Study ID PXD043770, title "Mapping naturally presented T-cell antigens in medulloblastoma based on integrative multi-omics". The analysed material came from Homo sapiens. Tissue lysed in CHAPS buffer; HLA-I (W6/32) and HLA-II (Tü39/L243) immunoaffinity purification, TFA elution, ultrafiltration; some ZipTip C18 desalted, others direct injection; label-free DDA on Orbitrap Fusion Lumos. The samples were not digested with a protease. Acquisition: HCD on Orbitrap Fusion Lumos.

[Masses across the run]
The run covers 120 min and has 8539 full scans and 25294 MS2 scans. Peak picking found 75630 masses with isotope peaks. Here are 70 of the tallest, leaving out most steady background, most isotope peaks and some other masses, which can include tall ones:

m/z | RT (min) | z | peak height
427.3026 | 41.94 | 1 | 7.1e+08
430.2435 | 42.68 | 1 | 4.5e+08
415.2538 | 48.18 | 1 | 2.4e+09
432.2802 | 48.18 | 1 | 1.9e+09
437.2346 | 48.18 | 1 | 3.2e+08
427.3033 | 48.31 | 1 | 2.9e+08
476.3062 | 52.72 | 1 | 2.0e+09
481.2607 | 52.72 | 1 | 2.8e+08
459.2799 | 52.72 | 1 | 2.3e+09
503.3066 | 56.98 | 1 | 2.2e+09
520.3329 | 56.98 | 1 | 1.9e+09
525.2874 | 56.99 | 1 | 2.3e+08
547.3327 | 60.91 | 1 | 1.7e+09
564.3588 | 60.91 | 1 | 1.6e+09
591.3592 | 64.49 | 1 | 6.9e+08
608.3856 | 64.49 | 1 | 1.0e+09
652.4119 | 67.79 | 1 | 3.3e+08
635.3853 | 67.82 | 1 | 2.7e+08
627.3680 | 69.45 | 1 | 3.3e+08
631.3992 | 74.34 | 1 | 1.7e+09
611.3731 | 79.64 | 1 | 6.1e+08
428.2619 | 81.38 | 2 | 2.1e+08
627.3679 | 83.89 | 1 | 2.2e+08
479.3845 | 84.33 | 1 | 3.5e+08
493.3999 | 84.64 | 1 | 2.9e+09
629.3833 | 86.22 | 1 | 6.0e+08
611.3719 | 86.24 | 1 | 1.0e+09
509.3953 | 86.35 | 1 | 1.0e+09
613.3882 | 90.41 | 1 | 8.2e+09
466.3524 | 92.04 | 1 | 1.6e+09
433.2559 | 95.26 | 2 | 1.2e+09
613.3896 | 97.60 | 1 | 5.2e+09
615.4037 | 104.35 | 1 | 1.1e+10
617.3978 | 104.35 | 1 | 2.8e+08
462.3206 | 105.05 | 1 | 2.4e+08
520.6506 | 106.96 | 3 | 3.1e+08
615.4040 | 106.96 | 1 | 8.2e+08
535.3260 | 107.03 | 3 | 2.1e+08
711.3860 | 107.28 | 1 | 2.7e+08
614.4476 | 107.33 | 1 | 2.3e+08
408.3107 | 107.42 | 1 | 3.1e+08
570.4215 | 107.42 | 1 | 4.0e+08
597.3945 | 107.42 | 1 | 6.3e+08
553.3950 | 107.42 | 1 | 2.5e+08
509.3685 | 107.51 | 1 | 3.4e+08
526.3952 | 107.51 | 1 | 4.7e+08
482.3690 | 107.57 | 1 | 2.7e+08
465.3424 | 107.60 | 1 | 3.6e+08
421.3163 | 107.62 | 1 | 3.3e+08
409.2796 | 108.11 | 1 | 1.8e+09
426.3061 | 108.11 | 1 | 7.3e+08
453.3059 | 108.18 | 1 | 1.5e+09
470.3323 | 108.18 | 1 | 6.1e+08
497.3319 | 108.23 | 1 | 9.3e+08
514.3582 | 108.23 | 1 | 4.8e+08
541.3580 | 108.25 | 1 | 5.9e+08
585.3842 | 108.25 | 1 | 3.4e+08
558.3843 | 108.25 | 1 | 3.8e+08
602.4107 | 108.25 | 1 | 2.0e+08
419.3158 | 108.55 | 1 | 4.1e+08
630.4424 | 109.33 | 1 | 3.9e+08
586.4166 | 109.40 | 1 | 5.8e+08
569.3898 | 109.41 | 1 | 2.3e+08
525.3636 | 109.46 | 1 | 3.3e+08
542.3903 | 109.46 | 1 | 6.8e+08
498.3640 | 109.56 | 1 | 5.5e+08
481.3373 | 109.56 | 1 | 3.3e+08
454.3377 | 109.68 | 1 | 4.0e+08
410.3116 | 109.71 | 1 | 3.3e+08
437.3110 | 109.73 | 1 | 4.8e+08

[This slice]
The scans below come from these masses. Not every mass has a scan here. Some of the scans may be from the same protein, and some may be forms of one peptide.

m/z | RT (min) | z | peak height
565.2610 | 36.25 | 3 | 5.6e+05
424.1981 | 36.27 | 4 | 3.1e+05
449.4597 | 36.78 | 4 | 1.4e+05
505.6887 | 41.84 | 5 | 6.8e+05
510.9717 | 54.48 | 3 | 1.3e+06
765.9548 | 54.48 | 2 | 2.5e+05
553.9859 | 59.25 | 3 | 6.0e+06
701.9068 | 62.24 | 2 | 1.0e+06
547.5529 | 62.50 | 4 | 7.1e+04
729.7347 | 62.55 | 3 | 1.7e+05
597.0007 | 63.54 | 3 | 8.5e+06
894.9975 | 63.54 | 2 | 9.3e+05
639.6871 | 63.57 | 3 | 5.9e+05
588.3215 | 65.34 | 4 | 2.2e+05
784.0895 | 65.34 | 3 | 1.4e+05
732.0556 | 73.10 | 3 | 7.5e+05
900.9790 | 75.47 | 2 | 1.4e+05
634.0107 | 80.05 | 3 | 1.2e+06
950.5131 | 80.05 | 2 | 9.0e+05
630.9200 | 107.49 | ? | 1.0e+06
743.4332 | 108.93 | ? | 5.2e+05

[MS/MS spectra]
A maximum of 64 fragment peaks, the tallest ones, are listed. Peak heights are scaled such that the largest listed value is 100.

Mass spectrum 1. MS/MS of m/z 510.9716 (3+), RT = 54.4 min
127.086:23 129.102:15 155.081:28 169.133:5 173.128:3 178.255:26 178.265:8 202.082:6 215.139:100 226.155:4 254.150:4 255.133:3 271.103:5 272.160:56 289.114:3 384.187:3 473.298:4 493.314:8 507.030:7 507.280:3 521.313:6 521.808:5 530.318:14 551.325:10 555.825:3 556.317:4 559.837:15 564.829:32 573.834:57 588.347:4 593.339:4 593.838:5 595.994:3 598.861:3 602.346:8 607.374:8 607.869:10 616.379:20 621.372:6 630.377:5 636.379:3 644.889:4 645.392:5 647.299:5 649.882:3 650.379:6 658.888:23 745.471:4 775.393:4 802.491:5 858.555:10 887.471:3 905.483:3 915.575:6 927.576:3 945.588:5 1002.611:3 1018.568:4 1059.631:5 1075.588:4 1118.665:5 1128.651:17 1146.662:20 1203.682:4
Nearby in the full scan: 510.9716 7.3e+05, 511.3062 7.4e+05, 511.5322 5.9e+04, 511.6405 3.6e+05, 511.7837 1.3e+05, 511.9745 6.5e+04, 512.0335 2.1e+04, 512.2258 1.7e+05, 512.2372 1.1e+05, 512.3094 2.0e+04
Ion assignments:
  215.139 y2 +PV
  272.160 y3 +G
  745.471 b6
  858.555 b7 +L
  945.588 b8 +S
  473.298 b8^2
  1059.631 b9 +N
  530.318 b9^2
  1146.662 b10 +S
  573.834 b10^2
  630.377 b11^2 +I
  658.888 b12^2 +G
  254.150 y3-H2O
  169.133 b3-H2O^2
  927.576 b8-H2O
  521.313 b9-H2O^2
  521.808 b9-NH3^2
  1128.651 b10-H2O
  564.829 b10-H2O^2
  621.372 b11-H2O^2
  649.882 b12-H2O^2
  650.379 b12-NH3^2
  1118.665 a10
  127.086 internal GP-CO
  155.081 internal GP
  202.082 internal SN
  271.103 internal SNS-H2O
  289.114 internal SNS
Best candidate: KILRYALSNSIGPV [near certain, 99%]

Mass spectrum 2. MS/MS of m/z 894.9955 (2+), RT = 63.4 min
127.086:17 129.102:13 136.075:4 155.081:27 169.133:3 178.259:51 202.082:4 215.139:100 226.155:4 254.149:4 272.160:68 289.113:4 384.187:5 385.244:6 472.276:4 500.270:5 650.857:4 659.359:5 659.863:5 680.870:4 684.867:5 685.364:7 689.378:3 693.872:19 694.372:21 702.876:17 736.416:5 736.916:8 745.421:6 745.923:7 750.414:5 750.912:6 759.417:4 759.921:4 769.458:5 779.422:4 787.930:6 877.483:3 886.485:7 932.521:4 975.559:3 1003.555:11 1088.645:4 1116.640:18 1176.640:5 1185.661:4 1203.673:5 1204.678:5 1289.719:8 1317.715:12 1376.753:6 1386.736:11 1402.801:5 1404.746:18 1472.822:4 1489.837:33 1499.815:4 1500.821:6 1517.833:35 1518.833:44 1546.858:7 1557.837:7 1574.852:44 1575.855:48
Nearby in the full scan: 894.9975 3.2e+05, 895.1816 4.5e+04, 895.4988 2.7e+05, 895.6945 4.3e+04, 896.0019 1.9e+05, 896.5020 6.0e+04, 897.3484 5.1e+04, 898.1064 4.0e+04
Against scan 1, this peptide measures about 258.08 Da heavier. Shared peaks include scan 1's y2 and y3. Moved by the same mass, divided by the ion's charge: scan 1's b6 to 1003.555 (b8 here), b7 to 1116.640 (b9 here), b8 to 1203.673 (b10 here), b9 to 1317.715 (b11 here), b9^2 to 659.359 (b11^2 here).
Ion assignments:
  215.139 y2 +PV
  272.160 y3 +G
  385.244 y4 +I
  472.276 y5 +S
  1176.640 y11
  1289.719 y12 +L
  1402.801 y13 +I
  500.270 b4
  769.458 b6 +LR
  932.521 b7 +Y
  1003.555 b8 +A
  1116.640 b9 +L
  1203.673 b10 +S
  1317.715 b11 +N
  659.359 b11^2
  1404.746 b12 +S
  702.876 b12^2
  1517.833 b13 +I
  759.417 b13^2
  1574.852 b14 +G
  787.930 b14^2
  254.149 y3-H2O
  1185.661 b10-H2O
  1386.736 b12-H2O
  693.872 b12-H2O^2
  1499.815 b13-H2O
  750.414 b13-H2O^2
  750.912 b13-NH3^2
  1557.837 b14-NH3
  779.422 b14-NH3^2
  975.559 a8
  1088.645 a9
  1376.753 a12
  1489.837 a13
  1546.858 a14
  886.485 p-NH3^2
  127.086 internal GP-CO
  155.081 internal GP
  202.082 internal SN
  289.113 internal SNS
  136.075 imm(Y)
  659.863 b11^2 isotope
  694.372 b12-H2O^2 isotope
  759.921 b13^2 isotope
  1204.678 b10 isotope
  1500.821 b13-H2O isotope
  1518.833 b13 isotope
  1575.855 b14 isotope
Best candidate: EEKILRYALSNSIGPV [near certain, 99%]

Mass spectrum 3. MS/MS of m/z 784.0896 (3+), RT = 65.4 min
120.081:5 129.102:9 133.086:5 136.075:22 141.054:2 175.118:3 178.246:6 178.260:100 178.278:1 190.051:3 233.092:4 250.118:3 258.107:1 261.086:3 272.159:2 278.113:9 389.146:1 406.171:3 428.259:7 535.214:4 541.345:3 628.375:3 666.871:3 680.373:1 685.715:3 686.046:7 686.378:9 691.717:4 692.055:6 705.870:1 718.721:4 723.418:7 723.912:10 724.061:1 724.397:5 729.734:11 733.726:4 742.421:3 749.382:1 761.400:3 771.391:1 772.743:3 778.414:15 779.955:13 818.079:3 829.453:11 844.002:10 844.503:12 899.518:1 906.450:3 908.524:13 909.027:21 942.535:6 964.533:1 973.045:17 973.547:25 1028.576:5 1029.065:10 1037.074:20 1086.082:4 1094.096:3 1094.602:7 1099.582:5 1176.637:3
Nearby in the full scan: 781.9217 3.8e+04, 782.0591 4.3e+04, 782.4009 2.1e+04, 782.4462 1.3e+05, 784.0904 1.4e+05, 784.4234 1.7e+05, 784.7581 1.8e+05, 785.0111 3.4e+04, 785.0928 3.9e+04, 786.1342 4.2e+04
Ion assignments:
  175.118 y1 +R
  428.259 y4 +GPV
  541.345 y5 +I
  628.375 y6 +S
  742.421 y7 +N
  829.453 y8 +S
  942.535 y9 +L
  1176.637 y11 +YA
  666.871 y12^2 +R
  723.418 y13^2 +L
  779.955 y14^2 +I
  844.002 y15^2 +K
  908.524 y16^2 +E
  973.045 y17^2 +E
  1037.074 y18^2 +Q
  691.717 y18^3
  1094.096 y19^2 +N
  729.734 y19^3
  278.113 b2 +YN
  406.171 b3 +Q
  535.214 b4 +E
  761.400 b12^2
  899.518 y16-H2O^2
  964.533 y17-NH3^2
  261.086 b2-NH3
  389.146 b3-NH3
  250.118 a2
  778.414 p-NH3^3
  258.107 internal QE
  272.159 internal ALS
  136.075 imm(Y)
  692.055 y18^3 isotope
  844.503 y15^2 isotope
  909.027 y16^2 isotope
  973.547 y17^2 isotope
  1094.602 y19^2 isotope
Best candidate: YNQEEKILRYALSNSIGPVR [near certain, 99%]

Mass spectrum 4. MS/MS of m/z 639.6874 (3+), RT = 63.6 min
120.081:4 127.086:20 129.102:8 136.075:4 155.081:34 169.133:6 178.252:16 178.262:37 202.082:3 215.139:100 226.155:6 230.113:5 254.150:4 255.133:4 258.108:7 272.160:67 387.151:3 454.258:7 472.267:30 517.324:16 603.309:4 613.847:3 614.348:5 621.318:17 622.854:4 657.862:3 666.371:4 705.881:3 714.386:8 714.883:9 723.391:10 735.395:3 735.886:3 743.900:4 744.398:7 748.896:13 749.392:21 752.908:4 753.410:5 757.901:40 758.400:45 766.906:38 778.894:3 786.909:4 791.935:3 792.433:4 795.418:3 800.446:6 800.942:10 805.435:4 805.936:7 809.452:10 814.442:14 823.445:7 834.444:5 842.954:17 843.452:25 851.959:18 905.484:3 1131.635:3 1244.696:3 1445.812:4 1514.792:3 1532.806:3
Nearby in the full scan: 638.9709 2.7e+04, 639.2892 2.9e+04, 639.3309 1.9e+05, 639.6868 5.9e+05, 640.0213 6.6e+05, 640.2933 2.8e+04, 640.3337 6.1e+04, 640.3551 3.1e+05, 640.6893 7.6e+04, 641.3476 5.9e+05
Compared with scan 2, the neutral mass is about 128.06 Da heavier. Recurring here: that scan's y2 and y3. Moved by the same mass, divided by the ion's charge: scan 2's b9 to 1244.696 (b10 here), b11^2 to 723.391 (b12^2 here), b12 to 1532.806 (b13 here), b12^2 to 766.906 (b13^2 here), b13^2 to 823.445 (b14^2 here).
Ion assignments:
  215.139 y2 +PV
  272.160 y3 +G
  258.108 b2 +QE
  387.151 b3 +E
  1244.696 b10
  622.854 b10^2
  666.371 b11^2 +S
  723.391 b12^2 +N
  1532.806 b13 +S
  766.906 b13^2
  823.445 b14^2 +I
  851.959 b15^2 +G
  254.150 y3-H2O
  613.847 b10-H2O^2
  657.862 b11-NH3^2
  714.386 b12-H2O^2
  714.883 b12-NH3^2
  1514.792 b13-H2O
  757.901 b13-H2O^2
  758.400 b13-NH3^2
  814.442 b14-H2O^2
  842.954 b15-H2O^2
  843.452 b15-NH3^2
  230.113 a2
  127.086 internal GP-CO
  155.081 internal GP
  202.082 internal SN
  136.075 imm(Y)
Best candidate: QEEKILRYALSNSIGPV [near certain, 99%]

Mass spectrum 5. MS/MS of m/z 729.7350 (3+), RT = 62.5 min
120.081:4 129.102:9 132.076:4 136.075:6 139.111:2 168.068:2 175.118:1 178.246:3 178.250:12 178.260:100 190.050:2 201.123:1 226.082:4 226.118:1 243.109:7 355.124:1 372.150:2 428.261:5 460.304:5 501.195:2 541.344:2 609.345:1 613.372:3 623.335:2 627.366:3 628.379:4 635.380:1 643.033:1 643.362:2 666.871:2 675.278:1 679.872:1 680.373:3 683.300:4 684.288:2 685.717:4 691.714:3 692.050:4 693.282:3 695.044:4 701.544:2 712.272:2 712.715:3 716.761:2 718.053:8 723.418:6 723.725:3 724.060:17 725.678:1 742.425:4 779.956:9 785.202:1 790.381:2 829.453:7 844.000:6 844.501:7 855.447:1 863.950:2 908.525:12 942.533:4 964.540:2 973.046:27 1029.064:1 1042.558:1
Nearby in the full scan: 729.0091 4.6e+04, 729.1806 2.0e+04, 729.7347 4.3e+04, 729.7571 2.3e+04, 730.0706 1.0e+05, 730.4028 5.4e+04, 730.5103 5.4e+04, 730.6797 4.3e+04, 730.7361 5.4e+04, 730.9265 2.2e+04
Against scan 3, this peptide measures about 163.06 Da lighter. Shared peaks include that scan's y9, y12^2, y13^2, y14^2, y15^2, y16^2, y17^2 and y18^3. Shifted by that mass, divided by the ion's charge: scan 3's b3 to 243.109 (b2 here), b4 to 372.150 (b3 here), b12^2 to 679.872 (b11^2 here).
Ion assignments:
  175.118 y1 +R
  428.261 y4 +GPV
  541.344 y5 +I
  628.379 y6 +S
  742.425 y7 +N
  829.453 y8 +S
  942.533 y9 +L
  666.871 y12^2 +RYA
  723.418 y13^2 +L
  779.956 y14^2 +I
  844.000 y15^2 +K
  908.525 y16^2 +E
  973.046 y17^2 +E
  691.714 y18^3 +Q
  243.109 b2 +NQ
  372.150 b3 +E
  501.195 b4 +E
  855.447 b7 +KIL
  623.335 b10^2 +RYA
  679.872 b11^2 +L
  964.540 y17-NH3^2
  226.082 b2-NH3
  355.124 b3-NH3
  723.725 p-H2O^3
  724.060 p-NH3^3
  136.075 imm(Y)
  692.050 y18^3 isotope
  844.501 y15^2 isotope
Best candidate: NQEEKILRYALSNSIGPVR [near certain, 99%]

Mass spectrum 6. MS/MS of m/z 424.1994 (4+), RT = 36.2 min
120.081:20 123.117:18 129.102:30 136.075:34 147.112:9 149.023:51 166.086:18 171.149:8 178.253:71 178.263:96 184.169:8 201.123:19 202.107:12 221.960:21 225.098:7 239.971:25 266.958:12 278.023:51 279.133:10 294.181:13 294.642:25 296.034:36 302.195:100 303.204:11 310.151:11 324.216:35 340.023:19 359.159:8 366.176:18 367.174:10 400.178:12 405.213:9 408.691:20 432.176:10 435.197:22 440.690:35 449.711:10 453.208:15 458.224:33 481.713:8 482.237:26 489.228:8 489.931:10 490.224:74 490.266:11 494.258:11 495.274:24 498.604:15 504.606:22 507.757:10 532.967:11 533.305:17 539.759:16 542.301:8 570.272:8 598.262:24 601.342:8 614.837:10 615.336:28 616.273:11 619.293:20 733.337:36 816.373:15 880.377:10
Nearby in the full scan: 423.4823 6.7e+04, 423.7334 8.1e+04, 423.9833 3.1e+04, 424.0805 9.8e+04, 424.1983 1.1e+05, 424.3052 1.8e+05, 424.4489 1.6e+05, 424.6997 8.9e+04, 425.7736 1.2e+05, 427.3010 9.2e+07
Ion assignments:
  482.237 y4
  619.293 y5 +H
  310.151 y5^2
  733.337 y6 +N
  367.174 y6^2
  880.377 y7 +M(ox)
  440.690 y7^2
  490.224 y8^2 +V
  539.759 y9^2 +V
  489.228 y12^3 +HSY
  366.176 b3 +DLH
  453.208 b4 +S
  616.273 b5 +Y
  816.373 y7-CH4SO
  408.691 y7-CH4SO^2
  432.176 y7-NH3^2
  458.224 y8-CH4SO^2
  481.713 y8-NH3^2
  507.757 y9-CH4SO^2
  435.197 b4-H2O
  598.262 b5-H2O
  201.123 a2
  136.075 imm(Y)
Best candidate: DLHSYVVM(ox)NHGRSY [near certain, 99%]

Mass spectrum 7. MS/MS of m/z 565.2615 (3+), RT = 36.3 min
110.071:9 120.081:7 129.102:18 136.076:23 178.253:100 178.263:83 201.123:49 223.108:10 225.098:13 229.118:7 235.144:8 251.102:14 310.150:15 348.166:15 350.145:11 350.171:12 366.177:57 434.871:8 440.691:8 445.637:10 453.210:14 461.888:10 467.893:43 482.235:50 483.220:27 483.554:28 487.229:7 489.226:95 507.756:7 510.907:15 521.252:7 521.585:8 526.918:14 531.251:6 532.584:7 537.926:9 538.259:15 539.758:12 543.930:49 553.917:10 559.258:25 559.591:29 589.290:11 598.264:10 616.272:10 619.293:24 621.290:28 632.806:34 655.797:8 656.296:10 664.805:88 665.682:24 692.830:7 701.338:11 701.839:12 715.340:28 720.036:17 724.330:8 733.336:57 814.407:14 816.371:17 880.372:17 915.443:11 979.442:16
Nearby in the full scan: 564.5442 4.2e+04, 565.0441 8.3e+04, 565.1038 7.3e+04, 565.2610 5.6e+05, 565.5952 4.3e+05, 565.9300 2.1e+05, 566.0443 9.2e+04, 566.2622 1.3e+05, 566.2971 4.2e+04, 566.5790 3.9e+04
Same neutral mass as scan 6, at another charge and at about the same time. Shared peaks include that scan's y4, y5, y5^2, y6, y7, y7^2, y9^2 and y12^3.
Ion assignments:
  482.235 y4
  619.293 y5 +H
  310.150 y5^2
  733.336 y6 +N
  880.372 y7 +M(ox)
  440.691 y7^2
  979.442 y8 +V
  539.758 y9^2 +V
  621.290 y10^2 +Y
  664.805 y11^2 +S
  489.226 y12^3 +H
  526.918 y13^3 +L
  229.118 b2 +DL
  366.177 b3 +H
  453.210 b4 +S
  616.272 b5 +Y
  715.340 b6 +V
  814.407 b7 +V
  251.102 y2-H2O
  816.371 y7-CH4SO
  915.443 y8-CH4SO
  507.756 y9-CH4SO^2
  589.290 y10-CH4SO^2
  632.806 y11-CH4SO^2
  655.797 y11-H2O^2
  656.296 y11-NH3^2
  724.330 y12-H2O^2
  348.166 b3-H2O
  598.264 b5-H2O
  201.123 a2
  543.930 p-CH4SO^3
  559.258 p-H2O^3
  559.591 p-NH3^3
  225.098 internal HS
  350.171 internal SYV
  487.229 internal HSYV
  110.071 imm(H)
  136.076 imm(Y)
Best candidate: DLHSYVVM(ox)NHGRSY [near certain, 99%]

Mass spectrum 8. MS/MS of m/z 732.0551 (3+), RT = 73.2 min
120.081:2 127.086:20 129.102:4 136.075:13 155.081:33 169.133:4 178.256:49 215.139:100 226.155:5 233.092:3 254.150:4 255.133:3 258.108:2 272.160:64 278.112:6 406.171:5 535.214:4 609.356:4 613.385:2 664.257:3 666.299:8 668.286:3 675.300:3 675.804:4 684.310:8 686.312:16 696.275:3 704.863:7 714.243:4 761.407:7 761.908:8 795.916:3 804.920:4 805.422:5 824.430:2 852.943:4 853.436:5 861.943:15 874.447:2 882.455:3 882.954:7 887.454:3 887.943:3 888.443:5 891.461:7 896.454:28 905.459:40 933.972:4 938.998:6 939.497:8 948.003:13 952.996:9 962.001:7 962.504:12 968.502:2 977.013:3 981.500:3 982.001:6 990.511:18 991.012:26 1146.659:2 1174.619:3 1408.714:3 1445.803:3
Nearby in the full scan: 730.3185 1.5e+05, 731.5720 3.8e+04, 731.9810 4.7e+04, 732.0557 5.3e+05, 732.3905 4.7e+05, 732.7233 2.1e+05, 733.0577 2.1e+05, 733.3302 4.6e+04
Compared with scan 3, this peptide measures about 156.10 Da lighter. Recurring here: that scan's b2, b3, b4 and b12^2. Moved by the same mass: scan 3's y4 to 272.160 (y3 here).
Ion assignments:
  215.139 y2 +PV
  272.160 y3 +G
  278.112 b2 +YN
  406.171 b3 +Q
  535.214 b4 +E
  664.257 b5 +E
  1174.619 b9
  1408.714 b11 +YA
  704.863 b11^2
  761.407 b12^2 +L
  804.920 b13^2 +S
  861.943 b14^2 +N
  905.459 b15^2 +S
  962.001 b16^2 +I
  990.511 b17^2 +G
  254.150 y3-H2O
  795.916 b13-H2O^2
  852.943 b14-H2O^2
  853.436 b14-NH3^2
  896.454 b15-H2O^2
  952.996 b16-H2O^2
  981.500 b17-H2O^2
  982.001 b17-NH3^2
  127.086 internal GP-CO
  155.081 internal GP
  258.108 internal QE
  136.075 imm(Y)
  761.908 b12^2 isotope
  805.422 b13^2 isotope
  962.504 b16^2 isotope
  991.012 b17^2 isotope
Best candidate: YNQEEKILRYALSNSIGPV [near certain, 99%]

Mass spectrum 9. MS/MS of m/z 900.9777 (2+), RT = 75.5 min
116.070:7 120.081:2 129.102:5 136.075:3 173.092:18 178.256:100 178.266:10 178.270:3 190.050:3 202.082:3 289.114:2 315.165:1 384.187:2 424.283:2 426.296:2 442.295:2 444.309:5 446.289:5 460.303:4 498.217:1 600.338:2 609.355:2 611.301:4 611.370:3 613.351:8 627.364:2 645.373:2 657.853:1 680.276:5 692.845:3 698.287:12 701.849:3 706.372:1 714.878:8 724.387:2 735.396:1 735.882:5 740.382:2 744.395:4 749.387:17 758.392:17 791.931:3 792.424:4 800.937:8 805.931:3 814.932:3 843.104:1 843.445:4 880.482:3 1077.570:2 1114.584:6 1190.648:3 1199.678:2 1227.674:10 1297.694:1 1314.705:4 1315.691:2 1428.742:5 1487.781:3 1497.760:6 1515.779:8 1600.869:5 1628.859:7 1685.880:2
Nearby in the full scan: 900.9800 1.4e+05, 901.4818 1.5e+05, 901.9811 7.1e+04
Ion assignments:
  116.070 y1 +P
  173.092 y2 +G
  1077.570 y10
  1190.648 y11 +L
  498.217 b4
  611.301 b5 +I
  724.387 b6 +L
  880.482 b7 +R
  1114.584 b9 +YA
  1227.674 b10 +L
  1314.705 b11 +S
  657.853 b11^2
  1428.742 b12 +N
  714.878 b12^2
  1515.779 b13 +S
  1628.859 b14 +I
  814.932 b14^2
  1685.880 b15 +G
  843.445 b15^2
  706.372 b6-H2O
  1497.760 b13-H2O
  749.387 b13-H2O^2
  805.931 b14-H2O^2
  1199.678 a10
  1487.781 a13
  1600.869 a14
  289.114 internal SNS
  315.165 internal LSN
  136.075 imm(Y)
Best candidate: (pyro)-QEEKILRYALSNSIGP [near certain, 98%]

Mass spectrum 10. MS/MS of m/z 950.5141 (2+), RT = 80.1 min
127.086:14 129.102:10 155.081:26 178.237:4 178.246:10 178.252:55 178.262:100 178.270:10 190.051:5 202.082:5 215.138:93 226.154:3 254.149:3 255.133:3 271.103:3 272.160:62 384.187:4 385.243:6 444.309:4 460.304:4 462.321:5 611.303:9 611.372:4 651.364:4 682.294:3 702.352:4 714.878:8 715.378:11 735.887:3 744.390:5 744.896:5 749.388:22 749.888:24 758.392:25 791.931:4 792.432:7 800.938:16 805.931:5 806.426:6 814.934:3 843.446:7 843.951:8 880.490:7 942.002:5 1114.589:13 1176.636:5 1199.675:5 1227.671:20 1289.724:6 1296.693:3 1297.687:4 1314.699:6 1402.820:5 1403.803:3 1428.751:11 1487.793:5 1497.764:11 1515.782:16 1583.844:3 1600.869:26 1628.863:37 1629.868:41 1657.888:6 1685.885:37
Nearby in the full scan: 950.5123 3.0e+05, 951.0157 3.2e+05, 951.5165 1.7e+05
Against scan 4, the neutral mass is about 17.03 Da lighter. The peaks in common include that scan's y2 and y3. Moved by the same mass, divided by the ion's charge: that scan's b10 to 1227.671, b12^2 to 714.878, b13 to 1515.782, b13^2 to 758.392, b14^2 to 814.934.
Ion assignments:
  215.138 y2 +PV
  272.160 y3 +G
  385.243 y4 +I
  1176.636 y11
  1289.724 y12 +L
  1402.820 y13 +I
  611.303 b5
  880.490 b7 +LR
  1114.589 b9 +YA
  1227.671 b10 +L
  1314.699 b11 +S
  1428.751 b12 +N
  714.878 b12^2
  1515.782 b13 +S
  758.392 b13^2
  1628.863 b14 +I
  814.934 b14^2
  1685.885 b15 +G
  843.446 b15^2
  254.149 y3-H2O
  1296.693 b11-H2O
  1297.687 b11-NH3
  1497.764 b13-H2O
  749.388 b13-H2O^2
  749.888 b13-NH3^2
  805.931 b14-H2O^2
  806.426 b14-NH3^2
  1199.675 a10
  1487.793 a13
  1600.869 a14
  1657.888 a15
  942.002 p-NH3^2
  127.086 internal GP-CO
  155.081 internal GP
  202.082 internal SN
  715.378 b12^2 isotope
  843.951 b15^2 isotope
  1629.868 b14 isotope
Best candidate: (pyro)-QEEKILRYALSNSIGPV [near certain, 99%]

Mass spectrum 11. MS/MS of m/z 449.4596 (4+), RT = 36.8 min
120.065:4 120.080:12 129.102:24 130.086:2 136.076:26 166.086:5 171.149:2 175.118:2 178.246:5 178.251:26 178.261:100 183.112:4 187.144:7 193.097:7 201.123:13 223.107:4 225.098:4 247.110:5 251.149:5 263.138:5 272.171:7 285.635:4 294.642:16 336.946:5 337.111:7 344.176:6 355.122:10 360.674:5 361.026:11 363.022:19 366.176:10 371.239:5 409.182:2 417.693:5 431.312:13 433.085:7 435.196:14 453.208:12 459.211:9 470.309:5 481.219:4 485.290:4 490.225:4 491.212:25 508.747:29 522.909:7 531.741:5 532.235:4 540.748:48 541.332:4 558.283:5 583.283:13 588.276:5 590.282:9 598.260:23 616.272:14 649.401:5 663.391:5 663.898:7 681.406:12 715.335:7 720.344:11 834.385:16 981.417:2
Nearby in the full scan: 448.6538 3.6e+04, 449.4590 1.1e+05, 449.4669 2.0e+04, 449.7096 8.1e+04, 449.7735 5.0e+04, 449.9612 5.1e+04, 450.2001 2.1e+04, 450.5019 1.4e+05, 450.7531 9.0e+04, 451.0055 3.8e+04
Against scan 6, the neutral mass is about 101.04 Da heavier. Shared peaks include that scan's b3, b4 and b5. Shifted by that mass, divided by the ion's charge: scan 6's y4 to 583.283 (y5 here), y5 to 720.344 (y6 here), y5^2 to 360.674 (y6^2 here), y6 to 834.385 (y7 here), y6^2 to 417.693 (y7^2 here).
Ion assignments:
  120.065 y1 +T
  583.283 y5
  720.344 y6 +H
  360.674 y6^2
  834.385 y7 +N
  417.693 y7^2
  981.417 y8 +M(ox)
  491.212 y8^2
  540.748 y9^2 +V
  590.282 y10^2 +V
  522.909 y13^3 +HSY
  366.176 b3 +DLH
  453.208 b4 +S
  616.272 b5 +Y
  715.335 b6 +V
  481.219 b8^2 +VM(ox)
  409.182 y7-NH3^2
  459.211 y8-CH4SO^2
  508.747 y9-CH4SO^2
  531.741 y9-H2O^2
  532.235 y9-NH3^2
  558.283 y10-CH4SO^2
  435.196 b4-H2O
  598.260 b5-H2O
  201.123 a2
  588.276 a5
  225.098 internal HS
  247.110 internal VM(ox)
  251.149 internal LH
  263.138 internal YV
  136.076 imm(Y)
Best candidate: DLHSYVVM(ox)NHGRSYT [near certain, 99%]

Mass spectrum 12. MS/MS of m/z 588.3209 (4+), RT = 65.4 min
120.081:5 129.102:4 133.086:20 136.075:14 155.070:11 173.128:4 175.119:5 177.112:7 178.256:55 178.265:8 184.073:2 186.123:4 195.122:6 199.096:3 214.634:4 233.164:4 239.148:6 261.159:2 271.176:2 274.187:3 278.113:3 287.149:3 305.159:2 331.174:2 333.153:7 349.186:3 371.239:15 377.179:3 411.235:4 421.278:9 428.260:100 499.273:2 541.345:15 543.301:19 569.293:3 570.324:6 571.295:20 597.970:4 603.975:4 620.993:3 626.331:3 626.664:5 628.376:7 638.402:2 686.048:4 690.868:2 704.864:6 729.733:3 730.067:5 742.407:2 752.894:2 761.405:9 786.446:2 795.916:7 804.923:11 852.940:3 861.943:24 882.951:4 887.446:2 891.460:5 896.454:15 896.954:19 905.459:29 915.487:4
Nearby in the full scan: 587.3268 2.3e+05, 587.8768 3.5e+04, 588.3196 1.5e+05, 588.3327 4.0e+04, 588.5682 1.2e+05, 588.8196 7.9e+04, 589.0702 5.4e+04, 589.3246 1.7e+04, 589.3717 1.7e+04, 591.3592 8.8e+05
The same neutral mass as scan 3, in a different charge state and at about the same time. Shared peaks include scan 3's b2, b12^2, y1, y4, y5, y6 and y19^3.
Ion assignments:
  175.119 y1 +R
  274.187 y2 +V
  371.239 y3 +P
  186.123 y3^2
  428.260 y4 +G
  214.634 y4^2
  541.345 y5 +I
  271.176 y5^2
  628.376 y6 +S
  729.733 y19^3
  278.113 b2 +YN
  704.864 b11^2
  761.405 b12^2 +L
  804.923 b13^2 +S
  861.943 b14^2 +N
  905.459 b15^2 +S
  603.975 b15^3
  411.235 y4-NH3
  752.894 b12-NH3^2
  795.916 b13-H2O^2
  852.940 b14-H2O^2
  896.454 b15-H2O^2
  896.954 b15-NH3^2
  136.075 imm(Y)
  730.067 y19^3 isotope
Best candidate: YNQEEKILRYALSNSIGPVR [near certain, 99%]

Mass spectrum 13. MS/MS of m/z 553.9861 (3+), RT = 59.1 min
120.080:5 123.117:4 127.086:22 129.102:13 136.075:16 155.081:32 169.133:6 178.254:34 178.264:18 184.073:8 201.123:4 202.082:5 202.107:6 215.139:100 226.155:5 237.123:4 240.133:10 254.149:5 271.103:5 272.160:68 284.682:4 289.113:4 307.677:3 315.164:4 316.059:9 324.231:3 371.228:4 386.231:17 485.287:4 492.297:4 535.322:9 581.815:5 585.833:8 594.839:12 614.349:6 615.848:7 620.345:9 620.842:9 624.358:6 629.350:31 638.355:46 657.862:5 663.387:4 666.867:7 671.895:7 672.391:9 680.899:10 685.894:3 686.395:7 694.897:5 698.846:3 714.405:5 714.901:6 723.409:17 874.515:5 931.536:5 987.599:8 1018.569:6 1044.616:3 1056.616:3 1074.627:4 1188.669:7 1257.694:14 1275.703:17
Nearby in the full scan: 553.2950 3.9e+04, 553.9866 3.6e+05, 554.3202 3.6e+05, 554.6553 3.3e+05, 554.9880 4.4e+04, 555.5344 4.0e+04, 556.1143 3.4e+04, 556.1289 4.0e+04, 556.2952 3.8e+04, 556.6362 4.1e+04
Against scan 2, the neutral mass is about 129.04 Da lighter. Shared peaks include scan 2's y2 and y3. Moved by the same mass: scan 2's b4 to 371.228 (b3 here), b8 to 874.515 (b7 here), b9 to 987.599 (b8 here), b10 to 1074.627 (b9 here), b11 to 1188.669 (b10 here).
Ion assignments:
  215.139 y2 +PV
  272.160 y3 +G
  371.228 b3 +EKI
  874.515 b7
  987.599 b8 +L
  1074.627 b9 +S
  1188.669 b10 +N
  594.839 b10^2
  1275.703 b11 +S
  638.355 b11^2
  694.897 b12^2 +I
  723.409 b13^2 +G
  254.149 y3-H2O
  240.133 b2-H2O
  1056.616 b9-H2O
  585.833 b10-H2O^2
  1257.694 b11-H2O
  629.350 b11-H2O^2
  685.894 b12-H2O^2
  714.405 b13-H2O^2
  714.901 b13-NH3^2
  127.086 internal GP-CO
  155.081 internal GP
  184.073 internal SN-H2O
  201.123 internal LS
  202.082 internal SN
  271.103 internal SNS-H2O
  289.113 internal SNS
  315.164 internal LSN
  136.075 imm(Y)
Best candidate: EKILRYALSNSIGPV [near certain, 98%]

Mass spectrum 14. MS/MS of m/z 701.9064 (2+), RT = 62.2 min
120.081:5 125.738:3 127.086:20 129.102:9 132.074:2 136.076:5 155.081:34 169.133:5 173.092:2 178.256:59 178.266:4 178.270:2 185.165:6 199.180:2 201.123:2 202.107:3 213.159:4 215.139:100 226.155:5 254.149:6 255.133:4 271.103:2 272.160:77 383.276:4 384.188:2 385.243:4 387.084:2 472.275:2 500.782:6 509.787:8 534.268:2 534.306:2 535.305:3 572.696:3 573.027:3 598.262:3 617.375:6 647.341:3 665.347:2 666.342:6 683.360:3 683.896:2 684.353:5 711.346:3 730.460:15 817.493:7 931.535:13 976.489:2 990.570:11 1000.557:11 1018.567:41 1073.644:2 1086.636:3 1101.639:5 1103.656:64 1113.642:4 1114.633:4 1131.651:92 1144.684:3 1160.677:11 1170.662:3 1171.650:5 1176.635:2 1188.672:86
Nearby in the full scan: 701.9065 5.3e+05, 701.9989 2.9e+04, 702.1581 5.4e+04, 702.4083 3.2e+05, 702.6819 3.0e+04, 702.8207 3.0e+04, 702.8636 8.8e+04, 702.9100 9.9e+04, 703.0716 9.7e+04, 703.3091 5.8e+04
Relative to scan 1, this peptide measures about 128.09 Da lighter. Shared peaks include scan 1's y2 and y3. Moved by the same mass: scan 1's b6 to 617.375 (b5 here), b7 to 730.460 (b6 here), b8 to 817.493 (b7 here), b9 to 931.535 (b8 here), b10 to 1018.567 (b9 here).
Ion assignments:
  215.139 y2 +PV
  272.160 y3 +G
  385.243 y4 +I
  472.275 y5 +S
  1176.635 y11
  383.276 b3 +ILR
  617.375 b5 +YA
  730.460 b6 +L
  817.493 b7 +S
  931.535 b8 +N
  1018.567 b9 +S
  509.787 b9^2
  1131.651 b10 +I
  1188.672 b11 +G
  254.149 y3-H2O
  1000.557 b9-H2O
  500.782 b9-H2O^2
  1113.642 b10-H2O
  1114.633 b10-NH3
  1170.662 b11-H2O
  1171.650 b11-NH3
  199.180 a2
  990.570 a9
  1103.656 a10
  1160.677 a11
  127.086 internal GP-CO
  155.081 internal GP
  201.123 internal LS
  136.076 imm(Y)
Best candidate: ILRYALSNSIGPV [near certain, 99%]

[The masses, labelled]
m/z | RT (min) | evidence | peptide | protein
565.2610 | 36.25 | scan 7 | DLHSYVVM(ox)NHGRSY | NID1
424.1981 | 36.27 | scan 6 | DLHSYVVM(ox)NHGRSY | NID1
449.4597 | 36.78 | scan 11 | DLHSYVVM(ox)NHGRSYT | NID1
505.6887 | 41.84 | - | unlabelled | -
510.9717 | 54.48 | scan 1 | KILRYALSNSIGPV | NID1
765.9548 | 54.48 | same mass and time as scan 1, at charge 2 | KILRYALSNSIGPV | NID1
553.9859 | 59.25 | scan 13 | EKILRYALSNSIGPV | NID1
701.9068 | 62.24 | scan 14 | ILRYALSNSIGPV | NID1
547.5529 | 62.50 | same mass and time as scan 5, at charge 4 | NQEEKILRYALSNSIGPVR | NID1
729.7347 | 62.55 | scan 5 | NQEEKILRYALSNSIGPVR | NID1
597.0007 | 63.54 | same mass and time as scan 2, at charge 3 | EEKILRYALSNSIGPV | NID1
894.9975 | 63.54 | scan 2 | EEKILRYALSNSIGPV | NID1
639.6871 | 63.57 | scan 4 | QEEKILRYALSNSIGPV | NID1
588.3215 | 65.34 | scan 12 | YNQEEKILRYALSNSIGPVR | NID1
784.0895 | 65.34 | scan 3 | YNQEEKILRYALSNSIGPVR | NID1
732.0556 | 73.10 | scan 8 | YNQEEKILRYALSNSIGPV | NID1
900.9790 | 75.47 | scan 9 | (pyro)-QEEKILRYALSNSIGP | NID1
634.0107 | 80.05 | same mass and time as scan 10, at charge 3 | (pyro)-QEEKILRYALSNSIGPV | NID1
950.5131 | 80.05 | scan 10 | (pyro)-QEEKILRYALSNSIGPV | NID1
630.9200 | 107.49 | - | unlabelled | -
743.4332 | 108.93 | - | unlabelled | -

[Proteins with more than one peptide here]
- Scans 1, 2, 3, 4, 5, 6, 7, 8, 9, 10, 11, 12, 13 and 14: 11 peptides of Nidogen-1 (NID1, P14543). These scans cover residues 457-471 and 642-661 of its 1247 residues.